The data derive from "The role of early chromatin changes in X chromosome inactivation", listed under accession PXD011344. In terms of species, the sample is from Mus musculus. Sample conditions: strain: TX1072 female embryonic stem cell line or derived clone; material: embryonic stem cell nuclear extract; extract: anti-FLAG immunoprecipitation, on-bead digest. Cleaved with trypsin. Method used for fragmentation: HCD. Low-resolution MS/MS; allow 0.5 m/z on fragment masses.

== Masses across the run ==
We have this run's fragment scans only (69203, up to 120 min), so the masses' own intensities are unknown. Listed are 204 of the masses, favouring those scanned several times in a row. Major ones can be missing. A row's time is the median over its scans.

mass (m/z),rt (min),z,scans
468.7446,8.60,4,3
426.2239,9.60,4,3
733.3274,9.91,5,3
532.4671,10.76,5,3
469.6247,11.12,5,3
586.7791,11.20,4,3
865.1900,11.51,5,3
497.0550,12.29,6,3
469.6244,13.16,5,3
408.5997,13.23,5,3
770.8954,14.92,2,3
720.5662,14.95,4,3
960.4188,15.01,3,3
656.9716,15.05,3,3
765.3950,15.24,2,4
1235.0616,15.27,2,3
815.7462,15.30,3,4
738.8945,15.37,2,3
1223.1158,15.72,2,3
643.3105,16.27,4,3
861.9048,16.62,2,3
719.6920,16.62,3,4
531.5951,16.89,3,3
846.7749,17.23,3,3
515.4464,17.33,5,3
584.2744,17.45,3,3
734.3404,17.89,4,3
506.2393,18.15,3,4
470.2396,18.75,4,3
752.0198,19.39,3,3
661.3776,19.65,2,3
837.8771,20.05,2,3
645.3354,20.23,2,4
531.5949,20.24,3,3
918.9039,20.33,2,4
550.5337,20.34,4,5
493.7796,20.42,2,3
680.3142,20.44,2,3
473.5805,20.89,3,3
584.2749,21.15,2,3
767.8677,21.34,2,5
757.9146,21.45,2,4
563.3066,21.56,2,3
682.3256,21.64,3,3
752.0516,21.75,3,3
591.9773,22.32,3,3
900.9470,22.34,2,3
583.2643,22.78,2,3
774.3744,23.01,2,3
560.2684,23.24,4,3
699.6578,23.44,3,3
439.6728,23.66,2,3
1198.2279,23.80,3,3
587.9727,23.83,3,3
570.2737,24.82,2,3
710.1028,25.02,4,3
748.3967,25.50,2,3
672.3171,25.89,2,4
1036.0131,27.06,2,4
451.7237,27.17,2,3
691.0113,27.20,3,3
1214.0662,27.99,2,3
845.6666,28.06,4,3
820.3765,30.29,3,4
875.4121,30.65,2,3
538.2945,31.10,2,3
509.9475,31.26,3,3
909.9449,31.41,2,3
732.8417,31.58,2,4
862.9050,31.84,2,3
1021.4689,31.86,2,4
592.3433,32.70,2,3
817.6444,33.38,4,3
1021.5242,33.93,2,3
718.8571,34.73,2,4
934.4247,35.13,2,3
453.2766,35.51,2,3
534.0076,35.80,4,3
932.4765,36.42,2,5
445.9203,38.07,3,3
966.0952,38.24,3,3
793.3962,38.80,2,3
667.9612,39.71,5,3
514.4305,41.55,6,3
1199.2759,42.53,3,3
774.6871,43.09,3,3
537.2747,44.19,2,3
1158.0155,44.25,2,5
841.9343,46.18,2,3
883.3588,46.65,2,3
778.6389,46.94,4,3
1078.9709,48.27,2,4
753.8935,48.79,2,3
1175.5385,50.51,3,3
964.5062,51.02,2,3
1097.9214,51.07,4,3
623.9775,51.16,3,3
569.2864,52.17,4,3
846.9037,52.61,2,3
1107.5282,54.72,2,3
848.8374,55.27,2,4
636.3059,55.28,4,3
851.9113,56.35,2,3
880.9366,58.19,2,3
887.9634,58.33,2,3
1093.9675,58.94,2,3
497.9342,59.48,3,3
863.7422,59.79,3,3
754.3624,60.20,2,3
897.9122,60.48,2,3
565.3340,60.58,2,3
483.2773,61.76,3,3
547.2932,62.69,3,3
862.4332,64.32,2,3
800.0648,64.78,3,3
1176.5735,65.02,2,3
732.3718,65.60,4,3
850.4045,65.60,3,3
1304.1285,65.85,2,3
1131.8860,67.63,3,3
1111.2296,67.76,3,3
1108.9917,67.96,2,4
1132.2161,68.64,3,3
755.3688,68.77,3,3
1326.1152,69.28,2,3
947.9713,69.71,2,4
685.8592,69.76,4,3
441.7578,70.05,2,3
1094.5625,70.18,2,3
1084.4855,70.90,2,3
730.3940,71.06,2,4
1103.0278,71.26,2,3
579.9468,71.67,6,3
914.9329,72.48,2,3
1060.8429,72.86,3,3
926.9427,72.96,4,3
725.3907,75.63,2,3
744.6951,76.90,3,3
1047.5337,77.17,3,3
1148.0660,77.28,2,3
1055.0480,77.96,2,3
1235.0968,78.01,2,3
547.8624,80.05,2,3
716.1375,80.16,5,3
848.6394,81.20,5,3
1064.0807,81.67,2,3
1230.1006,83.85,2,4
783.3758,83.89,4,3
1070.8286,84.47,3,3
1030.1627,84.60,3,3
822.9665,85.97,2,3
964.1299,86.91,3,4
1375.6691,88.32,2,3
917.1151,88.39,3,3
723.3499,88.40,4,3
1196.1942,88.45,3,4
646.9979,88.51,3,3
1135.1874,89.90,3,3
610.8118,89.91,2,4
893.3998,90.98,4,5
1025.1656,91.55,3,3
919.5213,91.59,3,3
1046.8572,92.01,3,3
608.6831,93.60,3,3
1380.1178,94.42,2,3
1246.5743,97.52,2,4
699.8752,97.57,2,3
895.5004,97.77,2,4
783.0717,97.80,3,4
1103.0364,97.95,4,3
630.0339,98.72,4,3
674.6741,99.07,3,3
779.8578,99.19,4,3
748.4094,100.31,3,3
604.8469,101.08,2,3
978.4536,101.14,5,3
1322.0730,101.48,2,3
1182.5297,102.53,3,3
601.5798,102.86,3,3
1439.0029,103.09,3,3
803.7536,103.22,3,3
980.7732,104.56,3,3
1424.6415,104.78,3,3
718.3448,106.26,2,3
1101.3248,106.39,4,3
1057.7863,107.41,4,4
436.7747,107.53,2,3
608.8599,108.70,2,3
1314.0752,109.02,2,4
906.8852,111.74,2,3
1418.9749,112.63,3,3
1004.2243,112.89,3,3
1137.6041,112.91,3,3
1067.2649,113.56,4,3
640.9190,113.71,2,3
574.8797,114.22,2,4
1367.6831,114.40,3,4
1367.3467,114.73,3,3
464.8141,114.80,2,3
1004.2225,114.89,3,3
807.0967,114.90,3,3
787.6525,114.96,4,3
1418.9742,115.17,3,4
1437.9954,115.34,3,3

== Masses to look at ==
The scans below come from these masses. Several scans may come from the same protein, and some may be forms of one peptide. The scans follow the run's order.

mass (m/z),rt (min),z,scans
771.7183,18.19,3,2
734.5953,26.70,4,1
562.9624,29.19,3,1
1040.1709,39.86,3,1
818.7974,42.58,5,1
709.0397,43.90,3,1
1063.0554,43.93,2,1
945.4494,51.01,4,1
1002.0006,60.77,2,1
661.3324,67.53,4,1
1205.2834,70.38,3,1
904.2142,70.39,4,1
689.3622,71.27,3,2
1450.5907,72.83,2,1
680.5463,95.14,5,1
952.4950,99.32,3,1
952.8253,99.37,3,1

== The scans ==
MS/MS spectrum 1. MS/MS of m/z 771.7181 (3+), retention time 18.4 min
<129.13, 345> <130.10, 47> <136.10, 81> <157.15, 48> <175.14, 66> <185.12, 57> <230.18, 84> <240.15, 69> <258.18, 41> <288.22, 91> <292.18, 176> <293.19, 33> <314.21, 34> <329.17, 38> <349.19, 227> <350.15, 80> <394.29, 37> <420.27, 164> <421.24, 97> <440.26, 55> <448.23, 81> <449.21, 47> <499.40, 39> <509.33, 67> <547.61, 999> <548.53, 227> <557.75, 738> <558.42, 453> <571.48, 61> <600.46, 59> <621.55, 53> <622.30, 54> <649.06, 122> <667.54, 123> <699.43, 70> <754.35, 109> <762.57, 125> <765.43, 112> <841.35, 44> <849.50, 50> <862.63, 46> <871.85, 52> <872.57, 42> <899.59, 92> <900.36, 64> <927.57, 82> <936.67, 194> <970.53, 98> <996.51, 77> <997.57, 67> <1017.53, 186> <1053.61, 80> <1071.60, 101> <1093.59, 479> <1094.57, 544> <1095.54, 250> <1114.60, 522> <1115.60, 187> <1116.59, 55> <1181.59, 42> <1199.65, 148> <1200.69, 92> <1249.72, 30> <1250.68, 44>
Best hit: LAEKEQAEATKPPAEACEELR
Assignment confidence: 99%
Peak assignments: {"175.14": "y1", "288.22": "y2", "849.50": "y7", "1017.53": "y9", "1114.60": "y10", "557.75": "y10²⁺", "871.85": "y16²⁺", "936.67": "y17²⁺", "667.54": "y18³⁺", "185.12": "b2", "314.21": "b3", "571.48": "b5", "699.43": "b6", "899.59": "b8", "970.53": "b9", "1071.60": "b10", "1199.65": "b11", "600.46": "b11²⁺", "649.06": "b12²⁺", "927.57": "y17-H2O²⁺", "1053.61": "b10-H2O", "1181.59": "b11-H2O", "1115.60": "y10+i", "1200.69": "b11+i"}

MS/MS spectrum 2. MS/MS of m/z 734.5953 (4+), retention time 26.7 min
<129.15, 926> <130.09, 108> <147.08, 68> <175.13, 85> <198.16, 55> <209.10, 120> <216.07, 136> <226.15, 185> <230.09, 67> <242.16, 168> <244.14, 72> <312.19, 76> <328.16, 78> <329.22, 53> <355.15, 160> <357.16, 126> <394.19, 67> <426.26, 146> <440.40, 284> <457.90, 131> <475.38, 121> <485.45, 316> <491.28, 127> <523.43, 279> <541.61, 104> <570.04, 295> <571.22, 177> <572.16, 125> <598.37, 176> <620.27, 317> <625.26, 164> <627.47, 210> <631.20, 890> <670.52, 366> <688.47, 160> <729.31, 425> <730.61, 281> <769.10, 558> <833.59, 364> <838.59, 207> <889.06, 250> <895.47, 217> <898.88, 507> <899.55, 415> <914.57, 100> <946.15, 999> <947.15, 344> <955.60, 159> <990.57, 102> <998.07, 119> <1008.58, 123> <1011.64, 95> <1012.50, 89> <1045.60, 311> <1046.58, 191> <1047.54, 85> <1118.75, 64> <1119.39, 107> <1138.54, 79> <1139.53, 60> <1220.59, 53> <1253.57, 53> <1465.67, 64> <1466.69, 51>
Best hit: LKDTLKSQMPQEAPDDSGDMKEAMNR
Assignment confidence: 99%
Peak assignments: {"175.13": "y1", "491.28": "y4", "620.27": "y5", "1138.54": "y10", "570.04": "y10²⁺", "627.47": "y11²⁺", "1465.67": "y13", "769.10": "y14²⁺", "833.59": "y15²⁺", "946.15": "y17²⁺", "631.20": "y17³⁺", "1011.64": "y18²⁺", "1119.39": "y20²⁺", "898.88": "y24³⁺", "242.16": "b2", "357.16": "b3", "230.09": "b4²⁺", "394.19": "b7²⁺", "914.57": "b8", "457.90": "b8²⁺", "1045.60": "b9", "899.55": "b16²⁺", "440.40": "y7²⁺ or b4-H2O", "523.43": "b9²⁺ or b14³⁺", "1046.58": "b9+i", "1139.53": "y10+i", "1466.69": "y13+i"}

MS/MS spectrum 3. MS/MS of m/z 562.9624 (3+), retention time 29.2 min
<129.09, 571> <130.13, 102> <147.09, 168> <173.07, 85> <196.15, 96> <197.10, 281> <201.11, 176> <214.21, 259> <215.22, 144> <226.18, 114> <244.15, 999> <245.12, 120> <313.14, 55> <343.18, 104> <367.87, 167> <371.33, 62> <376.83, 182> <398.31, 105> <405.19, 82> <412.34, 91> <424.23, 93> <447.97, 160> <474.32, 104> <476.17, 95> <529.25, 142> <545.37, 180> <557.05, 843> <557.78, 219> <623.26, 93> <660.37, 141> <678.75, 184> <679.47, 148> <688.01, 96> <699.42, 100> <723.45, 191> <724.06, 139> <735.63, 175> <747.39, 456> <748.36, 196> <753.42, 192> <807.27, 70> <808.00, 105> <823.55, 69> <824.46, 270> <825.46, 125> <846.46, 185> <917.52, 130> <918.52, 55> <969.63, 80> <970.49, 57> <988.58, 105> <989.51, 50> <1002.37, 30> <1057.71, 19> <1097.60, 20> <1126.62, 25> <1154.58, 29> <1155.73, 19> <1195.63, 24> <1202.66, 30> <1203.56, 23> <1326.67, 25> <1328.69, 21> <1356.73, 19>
Best hit: QLAEEKAAVSDAMVPK
Assignment confidence: 99%
Peak assignments: {"147.09": "y1", "244.15": "y2", "343.18": "y3", "474.32": "y4", "545.37": "y5", "660.37": "y6", "747.39": "y7", "846.46": "y8", "917.52": "y9", "988.58": "y10", "623.26": "y12²⁺", "688.01": "y13²⁺", "723.45": "y14²⁺", "313.14": "b3", "699.42": "b6", "129.09": "y1-H2O", "226.18": "y2-H2O", "1356.73": "y13-H2O", "753.42": "b7-NH3", "823.55": "b8-H2O", "824.46": "b8-NH3", "412.34": "b8-H2O²⁺", "1195.63": "b12-H2O", "1326.67": "b13-H2O", "214.21": "a2", "557.05": "p-H2O³⁺", "748.36": "y7+i", "825.46": "b8-NH3+i", "918.52": "y9+i", "989.51": "y10+i"}

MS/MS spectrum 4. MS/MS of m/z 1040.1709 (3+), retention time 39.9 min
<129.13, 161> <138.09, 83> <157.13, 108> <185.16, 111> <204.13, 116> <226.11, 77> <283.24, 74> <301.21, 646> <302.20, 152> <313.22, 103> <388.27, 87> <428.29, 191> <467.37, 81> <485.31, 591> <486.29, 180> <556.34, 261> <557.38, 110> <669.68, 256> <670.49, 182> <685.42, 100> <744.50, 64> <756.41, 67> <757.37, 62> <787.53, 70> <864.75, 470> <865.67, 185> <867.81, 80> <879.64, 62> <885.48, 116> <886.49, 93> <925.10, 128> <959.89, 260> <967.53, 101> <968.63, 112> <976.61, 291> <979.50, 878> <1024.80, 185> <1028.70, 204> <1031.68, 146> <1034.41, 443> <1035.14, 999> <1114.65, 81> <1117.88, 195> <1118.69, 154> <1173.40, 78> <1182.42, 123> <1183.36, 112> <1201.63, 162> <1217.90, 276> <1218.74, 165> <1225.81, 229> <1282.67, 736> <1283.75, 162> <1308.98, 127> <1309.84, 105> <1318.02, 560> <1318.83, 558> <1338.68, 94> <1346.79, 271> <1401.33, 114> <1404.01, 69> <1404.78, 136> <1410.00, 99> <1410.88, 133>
Best hit: SPKDKEAEADLSFQSFHSTQTDLAPSPGK
Assignment confidence: 99%
Peak assignments: {"204.13": "y2", "301.21": "y3", "388.27": "y4", "485.31": "y5", "1114.65": "y11", "1201.63": "y12", "1338.68": "y13", "1024.80": "y19²⁺", "1182.42": "y22²⁺", "1217.90": "y23²⁺", "1404.01": "y26²⁺", "185.16": "b2", "313.22": "b3", "428.29": "b4", "685.42": "b6", "756.41": "b7", "1225.81": "b22²⁺", "1318.02": "b24²⁺", "1410.00": "b26²⁺", "129.13": "y1-H2O", "283.24": "y3-H2O", "467.37": "y5-H2O", "157.13": "a2 or b3²⁺", "556.34": "y6 or b5", "885.48": "y9 or b8", "1117.88": "y21²⁺ or b20²⁺", "1034.41": "p-H2O³⁺", "486.29": "y5+i"}

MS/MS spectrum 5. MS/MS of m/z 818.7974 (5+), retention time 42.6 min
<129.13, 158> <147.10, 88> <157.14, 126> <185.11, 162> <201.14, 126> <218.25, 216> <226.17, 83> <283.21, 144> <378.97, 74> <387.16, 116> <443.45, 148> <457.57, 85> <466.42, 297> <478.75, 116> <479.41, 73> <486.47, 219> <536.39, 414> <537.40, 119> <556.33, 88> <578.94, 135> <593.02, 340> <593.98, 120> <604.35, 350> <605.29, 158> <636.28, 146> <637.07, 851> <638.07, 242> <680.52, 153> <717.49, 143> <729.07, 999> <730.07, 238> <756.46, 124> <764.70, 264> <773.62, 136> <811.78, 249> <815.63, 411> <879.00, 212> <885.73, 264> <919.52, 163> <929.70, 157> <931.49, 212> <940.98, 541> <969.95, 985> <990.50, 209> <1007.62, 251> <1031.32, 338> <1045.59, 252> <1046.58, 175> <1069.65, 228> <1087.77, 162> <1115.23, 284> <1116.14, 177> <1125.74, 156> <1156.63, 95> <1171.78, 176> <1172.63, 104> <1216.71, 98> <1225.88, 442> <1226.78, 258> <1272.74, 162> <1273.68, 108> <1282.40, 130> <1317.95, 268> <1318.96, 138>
Compared with scan 4, the neutral mass is about 971.46 Da heavier. Recurring here: scan 4's b2, b7, b22²⁺ and b24²⁺.
Best hit: SPKDKEAEADLSFQSFHSTQTDLAPSPGKASDIPSSDAK
Assignment confidence: 99%
Peak assignments: {"147.10": "y1", "218.25": "y2", "604.35": "y6", "717.49": "y7", "919.52": "y9", "990.50": "y10", "680.52": "y14²⁺", "729.07": "y15²⁺", "764.70": "y16²⁺", "969.95": "y28³⁺", "185.11": "b2", "556.33": "b5", "756.46": "b7", "378.97": "b7²⁺", "443.45": "b8²⁺", "478.75": "b9²⁺", "536.39": "b10²⁺", "593.02": "b11²⁺", "636.28": "b12²⁺", "1225.88": "b22²⁺", "1282.40": "b23²⁺", "1317.95": "b24²⁺", "129.13": "y1-H2O", "201.14": "y2-NH3", "1216.71": "b22-H2O²⁺", "1156.63": "a11", "157.14": "a2 or b3²⁺", "1272.74": "y13 or y25²⁺", "815.63": "p-H2O⁵⁺", "605.29": "y6+i"}

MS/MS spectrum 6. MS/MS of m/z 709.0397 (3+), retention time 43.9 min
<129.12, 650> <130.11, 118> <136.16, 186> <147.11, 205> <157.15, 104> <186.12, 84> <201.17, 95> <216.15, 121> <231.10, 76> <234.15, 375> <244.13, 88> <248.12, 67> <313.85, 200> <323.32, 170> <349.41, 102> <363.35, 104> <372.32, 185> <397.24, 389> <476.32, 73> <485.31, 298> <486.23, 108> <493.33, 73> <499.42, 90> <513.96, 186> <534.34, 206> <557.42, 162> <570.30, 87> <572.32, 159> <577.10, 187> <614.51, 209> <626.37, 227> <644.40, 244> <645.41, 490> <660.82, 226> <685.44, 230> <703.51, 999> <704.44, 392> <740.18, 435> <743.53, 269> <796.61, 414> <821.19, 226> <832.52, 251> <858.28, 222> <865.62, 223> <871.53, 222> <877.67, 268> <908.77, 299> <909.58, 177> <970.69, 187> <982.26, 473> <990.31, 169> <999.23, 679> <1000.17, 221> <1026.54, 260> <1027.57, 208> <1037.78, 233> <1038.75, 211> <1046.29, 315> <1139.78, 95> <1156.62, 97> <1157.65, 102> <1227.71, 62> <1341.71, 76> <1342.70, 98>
Best hit: KGADLSLVDSLGHNALHYSK
Assignment confidence: 99%
Peak assignments: {"147.11": "y1", "234.15": "y2", "397.24": "y3", "534.34": "y4", "832.52": "y7", "1026.54": "y9", "513.96": "y9²⁺", "1341.71": "y12", "821.19": "y15²⁺", "877.67": "y16²⁺", "970.69": "y18²⁺", "999.23": "y19²⁺", "186.12": "b2", "372.32": "b4", "485.31": "b5", "572.32": "b6", "685.44": "b7", "1156.62": "b12", "740.18": "b15²⁺", "796.61": "b16²⁺", "577.10": "b17³⁺", "216.15": "y2-H2O", "476.32": "y8-H2O²⁺", "871.53": "a9", "129.12": "y1-H2O or b3²⁺", "990.31": "b19²⁺ or y19-H2O²⁺", "136.16": "immonium Y", "486.23": "b5+i", "1027.57": "y9+i"}

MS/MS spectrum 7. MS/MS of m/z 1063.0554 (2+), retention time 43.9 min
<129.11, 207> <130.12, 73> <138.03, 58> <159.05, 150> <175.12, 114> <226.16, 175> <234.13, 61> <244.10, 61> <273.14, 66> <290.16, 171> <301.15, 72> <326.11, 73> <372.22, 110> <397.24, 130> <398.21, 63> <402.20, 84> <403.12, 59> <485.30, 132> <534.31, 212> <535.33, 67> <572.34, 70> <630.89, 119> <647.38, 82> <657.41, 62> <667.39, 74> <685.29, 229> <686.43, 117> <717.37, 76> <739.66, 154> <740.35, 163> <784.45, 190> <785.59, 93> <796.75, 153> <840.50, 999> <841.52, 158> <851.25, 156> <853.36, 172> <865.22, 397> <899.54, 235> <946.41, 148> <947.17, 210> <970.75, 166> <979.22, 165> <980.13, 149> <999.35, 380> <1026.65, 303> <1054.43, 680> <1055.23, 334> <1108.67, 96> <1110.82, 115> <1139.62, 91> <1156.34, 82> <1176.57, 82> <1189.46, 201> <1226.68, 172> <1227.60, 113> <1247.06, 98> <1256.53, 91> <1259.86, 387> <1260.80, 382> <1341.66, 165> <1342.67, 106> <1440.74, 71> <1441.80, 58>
The same neutral mass as scan 6, in a different charge state and at about the same time. Recurring here: that scan's b7, y2, y3, y4, y9, y12, y18²⁺ and y19²⁺.
Best hit: KGADLSLVDSLGHNALHYSK
Assignment confidence: 99%
Peak assignments: {"234.13": "y2", "397.24": "y3", "534.31": "y4", "647.38": "y5", "1026.65": "y9", "1139.62": "y10", "1226.68": "y11", "1341.66": "y12", "1440.74": "y13", "970.75": "y18²⁺", "999.35": "y19²⁺", "372.22": "b4", "485.30": "b5", "572.34": "b6", "685.29": "b7", "784.45": "b8", "899.54": "b9", "865.22": "b17²⁺", "129.11": "y1-H2O", "667.39": "b7-H2O", "657.41": "a7", "1054.43": "p-H2O²⁺", "535.33": "y4+i", "686.43": "b7+i", "785.59": "b8+i", "1227.60": "y11+i", "1342.67": "y12+i", "1441.80": "y13+i"}

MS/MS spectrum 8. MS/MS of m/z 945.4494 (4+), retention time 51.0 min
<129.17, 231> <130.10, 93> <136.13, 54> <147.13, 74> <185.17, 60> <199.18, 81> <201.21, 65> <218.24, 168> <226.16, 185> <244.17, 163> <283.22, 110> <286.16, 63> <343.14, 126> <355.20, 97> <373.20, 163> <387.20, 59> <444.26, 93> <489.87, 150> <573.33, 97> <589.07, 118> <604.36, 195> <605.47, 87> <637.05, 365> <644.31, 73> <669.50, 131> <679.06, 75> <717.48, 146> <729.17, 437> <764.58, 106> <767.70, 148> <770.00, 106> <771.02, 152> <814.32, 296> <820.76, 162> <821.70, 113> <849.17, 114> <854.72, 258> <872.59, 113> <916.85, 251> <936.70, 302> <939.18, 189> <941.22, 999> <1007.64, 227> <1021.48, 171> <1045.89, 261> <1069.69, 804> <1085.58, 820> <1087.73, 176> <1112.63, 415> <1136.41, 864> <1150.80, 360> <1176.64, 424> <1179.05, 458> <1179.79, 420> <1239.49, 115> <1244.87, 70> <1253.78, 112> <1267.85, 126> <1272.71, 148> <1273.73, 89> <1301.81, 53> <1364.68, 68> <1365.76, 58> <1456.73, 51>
Best hit: DKEAEADLSFQSFHSTQTDLAPSPGKASDIPSSDAK via the M+1 peak
Assignment confidence: 95%
Peak assignments: {"147.13": "y1", "218.24": "y2", "604.36": "y6", "717.48": "y7", "1272.71": "y13", "637.05": "y13²⁺", "1456.73": "y15", "729.17": "y15²⁺", "764.58": "y16²⁺", "771.02": "y23³⁺", "849.17": "y25³⁺", "1045.89": "y30³⁺", "1112.63": "y32³⁺", "1179.05": "y34³⁺", "244.17": "b2", "373.20": "b3", "444.26": "b4", "573.33": "b5", "644.31": "b6", "872.59": "b8", "1069.69": "b19²⁺", "1253.78": "b23²⁺", "1021.48": "b29³⁺", "129.17": "y1-H2O", "201.21": "y2-NH3", "226.16": "b2-H2O", "355.20": "b3-H2O", "1244.87": "b23-H2O²⁺", "605.47": "y6+i", "1273.73": "y13+i"}

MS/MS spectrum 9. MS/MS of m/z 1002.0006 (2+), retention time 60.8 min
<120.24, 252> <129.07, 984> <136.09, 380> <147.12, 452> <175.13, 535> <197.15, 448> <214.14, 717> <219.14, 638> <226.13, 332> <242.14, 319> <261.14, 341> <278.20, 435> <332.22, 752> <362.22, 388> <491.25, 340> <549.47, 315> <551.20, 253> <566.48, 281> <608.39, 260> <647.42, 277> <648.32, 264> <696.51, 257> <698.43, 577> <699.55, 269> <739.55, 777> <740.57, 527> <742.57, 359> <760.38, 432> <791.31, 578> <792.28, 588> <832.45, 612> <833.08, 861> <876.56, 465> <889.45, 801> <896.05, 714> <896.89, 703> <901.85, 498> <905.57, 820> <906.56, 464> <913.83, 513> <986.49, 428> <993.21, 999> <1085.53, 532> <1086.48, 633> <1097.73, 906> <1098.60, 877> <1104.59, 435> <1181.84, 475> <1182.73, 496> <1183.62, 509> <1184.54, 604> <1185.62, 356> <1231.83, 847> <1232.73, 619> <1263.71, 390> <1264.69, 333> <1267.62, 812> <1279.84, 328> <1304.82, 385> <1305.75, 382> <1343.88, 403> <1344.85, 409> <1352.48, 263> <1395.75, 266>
Best hit: AFLFEKYQQAQEEIMK
Assignment confidence: 98%
Peak assignments: {"147.12": "y1", "278.20": "y2", "1104.59": "y9", "1267.62": "y10", "1395.75": "y11", "698.43": "y11²⁺", "219.14": "b2", "332.22": "b3", "608.39": "b5", "129.07": "y1-H2O", "993.21": "p-H2O²⁺", "120.24": "immonium F", "136.09": "immonium Y"}

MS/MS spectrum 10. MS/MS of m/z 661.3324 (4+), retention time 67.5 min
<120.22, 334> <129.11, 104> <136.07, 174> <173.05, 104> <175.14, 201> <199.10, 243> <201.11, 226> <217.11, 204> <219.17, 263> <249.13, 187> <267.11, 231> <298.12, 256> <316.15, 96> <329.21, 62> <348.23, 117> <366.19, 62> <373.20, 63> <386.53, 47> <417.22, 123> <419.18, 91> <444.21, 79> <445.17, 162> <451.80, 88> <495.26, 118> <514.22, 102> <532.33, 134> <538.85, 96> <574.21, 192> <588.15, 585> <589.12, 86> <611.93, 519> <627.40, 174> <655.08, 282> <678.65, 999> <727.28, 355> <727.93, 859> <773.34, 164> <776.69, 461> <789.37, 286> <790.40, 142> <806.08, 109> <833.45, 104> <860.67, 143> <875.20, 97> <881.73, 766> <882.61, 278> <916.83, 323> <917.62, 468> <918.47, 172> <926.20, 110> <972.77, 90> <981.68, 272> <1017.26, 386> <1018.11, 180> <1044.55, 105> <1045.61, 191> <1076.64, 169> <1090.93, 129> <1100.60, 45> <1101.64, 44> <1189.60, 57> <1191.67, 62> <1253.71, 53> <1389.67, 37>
Best hit: ESVFFAEAPFKAEISSIQENKDR
Assignment confidence: 99%
Peak assignments: {"175.14": "y1", "532.33": "y4", "789.37": "y6", "451.80": "y7²⁺", "495.26": "y8²⁺", "1076.64": "y9", "538.85": "y9²⁺", "1189.60": "y10", "1389.67": "y12", "881.73": "y15²⁺", "588.15": "y15³⁺", "916.83": "y16²⁺", "611.93": "y16³⁺", "981.68": "y17²⁺", "1017.26": "y18²⁺", "678.65": "y18³⁺", "1090.93": "y19²⁺", "776.69": "y20³⁺", "217.11": "b2", "316.15": "b3", "1253.71": "b11", "627.40": "b11²⁺", "727.28": "b13²⁺", "514.22": "y4-H2O", "199.10": "b2-H2O", "298.12": "b3-H2O", "445.17": "b4-H2O", "120.22": "immonium F", "790.40": "y6+i"}

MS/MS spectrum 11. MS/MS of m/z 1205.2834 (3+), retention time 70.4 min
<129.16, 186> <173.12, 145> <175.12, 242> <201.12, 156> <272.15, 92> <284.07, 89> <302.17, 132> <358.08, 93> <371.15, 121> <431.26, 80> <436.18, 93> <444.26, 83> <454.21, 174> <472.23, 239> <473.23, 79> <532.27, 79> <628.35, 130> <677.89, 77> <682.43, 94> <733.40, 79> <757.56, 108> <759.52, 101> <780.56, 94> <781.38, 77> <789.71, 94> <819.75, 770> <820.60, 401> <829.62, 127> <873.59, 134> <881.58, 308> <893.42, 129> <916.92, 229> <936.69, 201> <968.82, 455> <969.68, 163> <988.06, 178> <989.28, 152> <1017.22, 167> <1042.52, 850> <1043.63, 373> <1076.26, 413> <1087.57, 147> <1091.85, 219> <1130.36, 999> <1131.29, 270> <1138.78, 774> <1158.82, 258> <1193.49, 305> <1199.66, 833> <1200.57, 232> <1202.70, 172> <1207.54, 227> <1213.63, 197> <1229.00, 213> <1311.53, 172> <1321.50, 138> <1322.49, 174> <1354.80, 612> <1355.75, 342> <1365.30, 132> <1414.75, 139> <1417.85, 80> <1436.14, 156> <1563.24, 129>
Relative to scan 10, the neutral mass is about 971.53 Da heavier. The peaks in common include scan 10's y1, y4, y16²⁺ and y18²⁺.
Best hit: SITSTPLSGKESVFFAEAPFKAEISSIQENKDR
Assignment confidence: 90%
Peak assignments: {"175.12": "y1", "532.27": "y4", "916.92": "y16²⁺", "1017.22": "y18²⁺", "1321.50": "y23²⁺", "1563.24": "y28²⁺", "1042.52": "y28³⁺", "1138.78": "y31³⁺", "201.12": "b2", "302.17": "b3", "272.15": "y2-H2O", "284.07": "b3-H2O", "371.15": "b4-H2O", "472.23": "b5-H2O", "682.43": "b7-H2O", "1417.85": "b14-NH3", "173.12": "a2", "759.52": "y13²⁺ or a8", "881.58": "y23³⁺ or y15²⁺", "1076.26": "y29³⁺ or y9", "1199.66": "p-H2O³⁺", "473.23": "b5-H2O+i"}

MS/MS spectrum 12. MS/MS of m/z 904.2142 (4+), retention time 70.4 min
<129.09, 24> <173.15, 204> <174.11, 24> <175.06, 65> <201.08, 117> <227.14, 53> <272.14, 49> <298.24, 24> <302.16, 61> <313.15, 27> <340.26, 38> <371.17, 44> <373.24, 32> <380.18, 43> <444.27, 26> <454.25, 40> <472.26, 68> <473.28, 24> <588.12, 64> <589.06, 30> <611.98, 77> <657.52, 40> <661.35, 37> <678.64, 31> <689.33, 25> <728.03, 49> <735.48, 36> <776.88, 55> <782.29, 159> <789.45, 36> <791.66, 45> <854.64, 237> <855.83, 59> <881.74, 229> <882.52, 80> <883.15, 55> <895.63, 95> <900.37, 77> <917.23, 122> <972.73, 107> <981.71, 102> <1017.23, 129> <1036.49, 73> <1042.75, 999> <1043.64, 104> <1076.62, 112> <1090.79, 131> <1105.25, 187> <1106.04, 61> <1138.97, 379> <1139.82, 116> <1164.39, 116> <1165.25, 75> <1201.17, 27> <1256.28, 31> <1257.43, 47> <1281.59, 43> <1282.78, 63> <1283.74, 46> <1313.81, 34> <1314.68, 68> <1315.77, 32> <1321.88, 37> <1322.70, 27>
Same neutral mass as scan 11, at another charge and at about the same time. Shared peaks include scan 11's b2, b3, y1, y16²⁺, y18²⁺, y23²⁺ and y31³⁺.
Best hit: SITSTPLSGKESVFFAEAPFKAEISSIQENKDR
Assignment confidence: 90%
Peak assignments: {"175.06": "y1", "661.35": "y5", "789.45": "y6", "1076.62": "y9", "917.23": "y16²⁺", "981.71": "y17²⁺", "1017.23": "y18²⁺", "1090.79": "y19²⁺", "1164.39": "y20²⁺", "1257.43": "y22²⁺", "1321.88": "y23²⁺", "1105.25": "y30³⁺", "1138.97": "y31³⁺", "201.08": "b2", "302.16": "b3", "791.66": "b15²⁺", "272.14": "y2-H2O", "371.17": "b4-H2O", "472.26": "b5-H2O", "173.15": "a2", "881.74": "y15²⁺ or y23³⁺", "972.73": "b10 or y17-H2O²⁺", "473.28": "b5-H2O+i"}

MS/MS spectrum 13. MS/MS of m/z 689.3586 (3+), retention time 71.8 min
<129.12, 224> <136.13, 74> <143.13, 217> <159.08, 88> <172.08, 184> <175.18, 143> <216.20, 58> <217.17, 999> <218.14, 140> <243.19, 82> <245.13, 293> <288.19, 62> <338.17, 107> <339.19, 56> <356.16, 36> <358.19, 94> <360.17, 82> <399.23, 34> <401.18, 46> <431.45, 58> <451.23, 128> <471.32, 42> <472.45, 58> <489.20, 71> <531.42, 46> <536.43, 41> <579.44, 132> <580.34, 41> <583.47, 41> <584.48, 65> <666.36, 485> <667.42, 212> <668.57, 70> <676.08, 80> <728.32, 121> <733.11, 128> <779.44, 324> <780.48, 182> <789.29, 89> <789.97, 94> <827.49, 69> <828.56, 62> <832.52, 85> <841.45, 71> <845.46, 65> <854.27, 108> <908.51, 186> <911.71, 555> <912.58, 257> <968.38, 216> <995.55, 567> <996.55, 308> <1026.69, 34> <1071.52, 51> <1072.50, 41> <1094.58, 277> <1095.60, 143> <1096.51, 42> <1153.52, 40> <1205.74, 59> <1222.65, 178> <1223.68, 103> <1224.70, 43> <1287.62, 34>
Best hit: MIDELNKQVSELSQLYR
Assignment confidence: 99%
Peak assignments: {"175.18": "y1", "338.17": "y2", "451.23": "y3", "579.44": "y4", "666.36": "y5", "779.44": "y6", "908.51": "y7", "995.55": "y8", "1094.58": "y9", "1222.65": "y10", "676.08": "y11²⁺", "733.11": "y12²⁺", "789.29": "y13²⁺", "854.27": "y14²⁺", "911.71": "y15²⁺", "968.38": "y16²⁺", "245.13": "b2", "360.17": "b3", "489.20": "b4", "1071.52": "b9", "536.43": "b9²⁺", "1287.62": "b11", "827.49": "b7-NH3", "217.17": "a2", "136.13": "immonium Y", "580.34": "y4+i", "667.42": "y5+i", "780.48": "y6+i", "996.55": "y8+i", "1072.50": "b9+i", "1095.60": "y9+i", "1223.68": "y10+i"}

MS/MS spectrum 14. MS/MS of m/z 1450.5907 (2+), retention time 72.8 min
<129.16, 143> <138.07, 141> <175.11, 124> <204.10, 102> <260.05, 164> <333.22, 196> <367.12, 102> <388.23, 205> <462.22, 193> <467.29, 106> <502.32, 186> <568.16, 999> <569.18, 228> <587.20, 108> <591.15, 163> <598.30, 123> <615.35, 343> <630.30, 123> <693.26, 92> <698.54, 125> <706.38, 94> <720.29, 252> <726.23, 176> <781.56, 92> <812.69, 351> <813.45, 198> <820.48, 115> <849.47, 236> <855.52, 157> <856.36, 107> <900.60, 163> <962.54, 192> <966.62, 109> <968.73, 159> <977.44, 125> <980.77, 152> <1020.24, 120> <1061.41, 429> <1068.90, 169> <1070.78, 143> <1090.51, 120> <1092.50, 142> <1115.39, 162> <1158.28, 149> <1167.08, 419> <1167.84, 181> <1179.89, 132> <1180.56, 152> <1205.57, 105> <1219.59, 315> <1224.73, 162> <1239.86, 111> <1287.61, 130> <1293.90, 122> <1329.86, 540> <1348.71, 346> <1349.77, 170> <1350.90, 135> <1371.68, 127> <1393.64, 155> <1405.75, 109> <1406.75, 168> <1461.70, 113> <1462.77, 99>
Best hit: not identified

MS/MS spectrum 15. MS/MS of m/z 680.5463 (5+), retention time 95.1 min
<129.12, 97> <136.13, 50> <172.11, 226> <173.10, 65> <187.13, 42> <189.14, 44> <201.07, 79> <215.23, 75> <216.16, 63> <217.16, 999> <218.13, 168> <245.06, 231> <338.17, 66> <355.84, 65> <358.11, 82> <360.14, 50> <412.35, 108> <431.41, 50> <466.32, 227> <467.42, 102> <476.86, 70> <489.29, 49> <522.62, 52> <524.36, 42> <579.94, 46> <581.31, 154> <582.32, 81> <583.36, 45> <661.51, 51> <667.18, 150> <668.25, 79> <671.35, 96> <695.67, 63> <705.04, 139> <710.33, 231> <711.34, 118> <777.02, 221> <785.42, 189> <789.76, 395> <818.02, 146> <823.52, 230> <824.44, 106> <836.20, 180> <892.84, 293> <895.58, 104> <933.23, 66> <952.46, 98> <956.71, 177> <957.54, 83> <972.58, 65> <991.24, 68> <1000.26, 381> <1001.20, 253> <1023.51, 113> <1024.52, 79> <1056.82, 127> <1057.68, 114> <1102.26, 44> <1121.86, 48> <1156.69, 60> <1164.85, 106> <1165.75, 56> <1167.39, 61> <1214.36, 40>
Relative to scan 13, this peptide measures about 1332.64 Da heavier. Shared peaks include that scan's b2, b3 and b4.
Best hit: MIDELNKQVSELSQLYREAQAELEDYRK
Assignment confidence: 99%
Peak assignments: {"466.32": "y3", "581.31": "y4", "710.33": "y5", "355.84": "y5²⁺", "823.52": "y6", "412.35": "y6²⁺", "952.46": "y7", "476.86": "y7²⁺", "1023.51": "y8", "836.20": "y13²⁺", "892.84": "y14²⁺", "956.71": "y15²⁺", "1000.26": "y16²⁺", "667.18": "y16³⁺", "1056.82": "y17²⁺", "705.04": "y17³⁺", "1164.85": "y19²⁺", "777.02": "y19³⁺", "1214.36": "y20²⁺", "245.06": "b2", "360.14": "b3", "489.29": "b4", "972.58": "b8", "579.94": "b10²⁺", "129.12": "y1-H2O", "217.16": "a2", "136.13": "immonium Y", "711.34": "y5+i", "824.44": "y6+i"}

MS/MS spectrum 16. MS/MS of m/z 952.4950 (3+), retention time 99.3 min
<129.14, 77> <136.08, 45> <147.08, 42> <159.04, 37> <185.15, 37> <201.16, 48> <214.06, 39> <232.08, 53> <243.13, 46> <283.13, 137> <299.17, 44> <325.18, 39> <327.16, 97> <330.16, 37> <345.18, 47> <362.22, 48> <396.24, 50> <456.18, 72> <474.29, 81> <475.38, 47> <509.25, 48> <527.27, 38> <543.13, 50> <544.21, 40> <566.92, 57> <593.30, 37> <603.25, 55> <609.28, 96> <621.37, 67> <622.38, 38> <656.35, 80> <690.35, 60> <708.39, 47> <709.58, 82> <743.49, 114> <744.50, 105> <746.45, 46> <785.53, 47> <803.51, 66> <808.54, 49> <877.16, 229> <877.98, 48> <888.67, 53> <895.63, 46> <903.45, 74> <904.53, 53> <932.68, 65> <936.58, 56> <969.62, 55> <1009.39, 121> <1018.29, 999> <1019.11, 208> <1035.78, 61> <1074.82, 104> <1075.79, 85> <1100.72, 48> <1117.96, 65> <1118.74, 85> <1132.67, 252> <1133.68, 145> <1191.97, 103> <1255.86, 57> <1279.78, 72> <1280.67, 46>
Best hit: SGSLEFSIPGQPNDFFPVQVSFISKK
Assignment confidence: 99%
Peak assignments: {"147.08": "y1", "362.22": "y3", "709.58": "y6", "808.54": "y7", "936.58": "y8", "1035.78": "y9", "1132.67": "y10", "566.92": "y10²⁺", "1279.78": "y11", "877.16": "y15²⁺", "969.62": "y17²⁺", "1018.29": "y18²⁺", "1074.82": "y19²⁺", "1191.97": "y21²⁺", "232.08": "b3", "474.29": "b5", "621.37": "b6", "708.39": "b7", "129.14": "y1-H2O", "214.06": "b3-H2O", "327.16": "b4-H2O", "456.18": "b5-H2O", "603.25": "b6-H2O", "690.35": "b7-H2O", "803.51": "b8-H2O", "593.30": "a6", "1133.68": "y10+i", "1280.67": "y11+i"}

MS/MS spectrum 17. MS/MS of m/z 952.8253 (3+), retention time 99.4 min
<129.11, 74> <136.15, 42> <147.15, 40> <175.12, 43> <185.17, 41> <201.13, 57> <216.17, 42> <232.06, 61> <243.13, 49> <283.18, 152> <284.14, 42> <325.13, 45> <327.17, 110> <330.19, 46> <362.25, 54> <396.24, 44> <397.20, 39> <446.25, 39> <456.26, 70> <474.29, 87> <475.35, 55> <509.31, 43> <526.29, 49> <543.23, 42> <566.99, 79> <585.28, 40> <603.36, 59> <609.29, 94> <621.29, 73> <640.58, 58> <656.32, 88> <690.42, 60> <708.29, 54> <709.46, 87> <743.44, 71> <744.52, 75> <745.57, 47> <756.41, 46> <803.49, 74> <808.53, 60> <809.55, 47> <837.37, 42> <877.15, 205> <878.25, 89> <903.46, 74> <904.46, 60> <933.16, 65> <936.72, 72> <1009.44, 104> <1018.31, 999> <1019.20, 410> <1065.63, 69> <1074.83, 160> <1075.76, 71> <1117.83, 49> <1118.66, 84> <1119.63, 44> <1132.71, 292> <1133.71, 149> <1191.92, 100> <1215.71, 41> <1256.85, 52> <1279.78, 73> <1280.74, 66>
Best hit: SGSLEFSIPGQPNDFFPVQVSFISKK via the M+1 peak
Assignment confidence: 80%
Peak assignments: {"147.15": "y1", "362.25": "y3", "709.46": "y6", "808.53": "y7", "936.72": "y8", "1132.71": "y10", "566.99": "y10²⁺", "1279.78": "y11", "877.15": "y15²⁺", "1018.31": "y18²⁺", "1074.83": "y19²⁺", "1191.92": "y21²⁺", "232.06": "b3", "474.29": "b5", "621.29": "b6", "708.29": "b7", "129.11": "y1-H2O", "327.17": "b4-H2O", "456.26": "b5-H2O", "603.36": "b6-H2O", "690.42": "b7-H2O", "803.49": "b8-H2O", "446.25": "a5", "1009.44": "y18-H2O²⁺ or y18-NH3²⁺", "1133.71": "y10+i", "1280.74": "y11+i"}

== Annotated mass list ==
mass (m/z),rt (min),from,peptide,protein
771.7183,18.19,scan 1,LAEKEQAEATKPPAEACEELR,Rai14
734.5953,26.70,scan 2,LKDTLKSQMPQEAPDDSGDMKEAMNR,Rai14
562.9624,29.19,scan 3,QLAEEKAAVSDAMVPK,Rai14
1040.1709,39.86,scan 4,SPKDKEAEADLSFQSFHSTQTDLAPSPGK,Rai14
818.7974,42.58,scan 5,SPKDKEAEADLSFQSFHSTQTDLAPSPGKASDIPSSDAK,Rai14
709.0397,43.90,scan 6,KGADLSLVDSLGHNALHYSK,Rai14
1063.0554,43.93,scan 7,KGADLSLVDSLGHNALHYSK,Rai14
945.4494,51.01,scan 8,DKEAEADLSFQSFHSTQTDLAPSPGKASDIPSSDAK via the M+1 peak,Rai14
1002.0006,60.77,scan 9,AFLFEKYQQAQEEIMK,Rai14
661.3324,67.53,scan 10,ESVFFAEAPFKAEISSIQENKDR,Rai14
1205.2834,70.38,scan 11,SITSTPLSGKESVFFAEAPFKAEISSIQENKDR,Rai14
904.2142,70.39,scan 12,SITSTPLSGKESVFFAEAPFKAEISSIQENKDR,Rai14
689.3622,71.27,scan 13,MIDELNKQVSELSQLYR,Rai14
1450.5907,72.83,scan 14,no label,-
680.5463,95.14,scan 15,MIDELNKQVSELSQLYREAQAELEDYRK,Rai14
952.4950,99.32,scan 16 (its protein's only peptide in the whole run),SGSLEFSIPGQPNDFFPVQVSFISKK,Arcn1 (rests on one peptide)
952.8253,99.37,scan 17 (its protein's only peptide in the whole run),SGSLEFSIPGQPNDFFPVQVSFISKK via the M+1 peak (uncertain),"Arcn1, if the peptide is right (rests on one peptide)"

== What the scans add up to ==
- Scans 1, 2, 3, 4, 5, 6, 7, 8, 9, 10, 11, 12, 13 and 15: 12 peptides of Ankycorbin (Rai14, Q9EP71). These scans cover residues 207-226, 293-325, 374-412, 560-580, 595-664 and 770-785 of its 979 residues.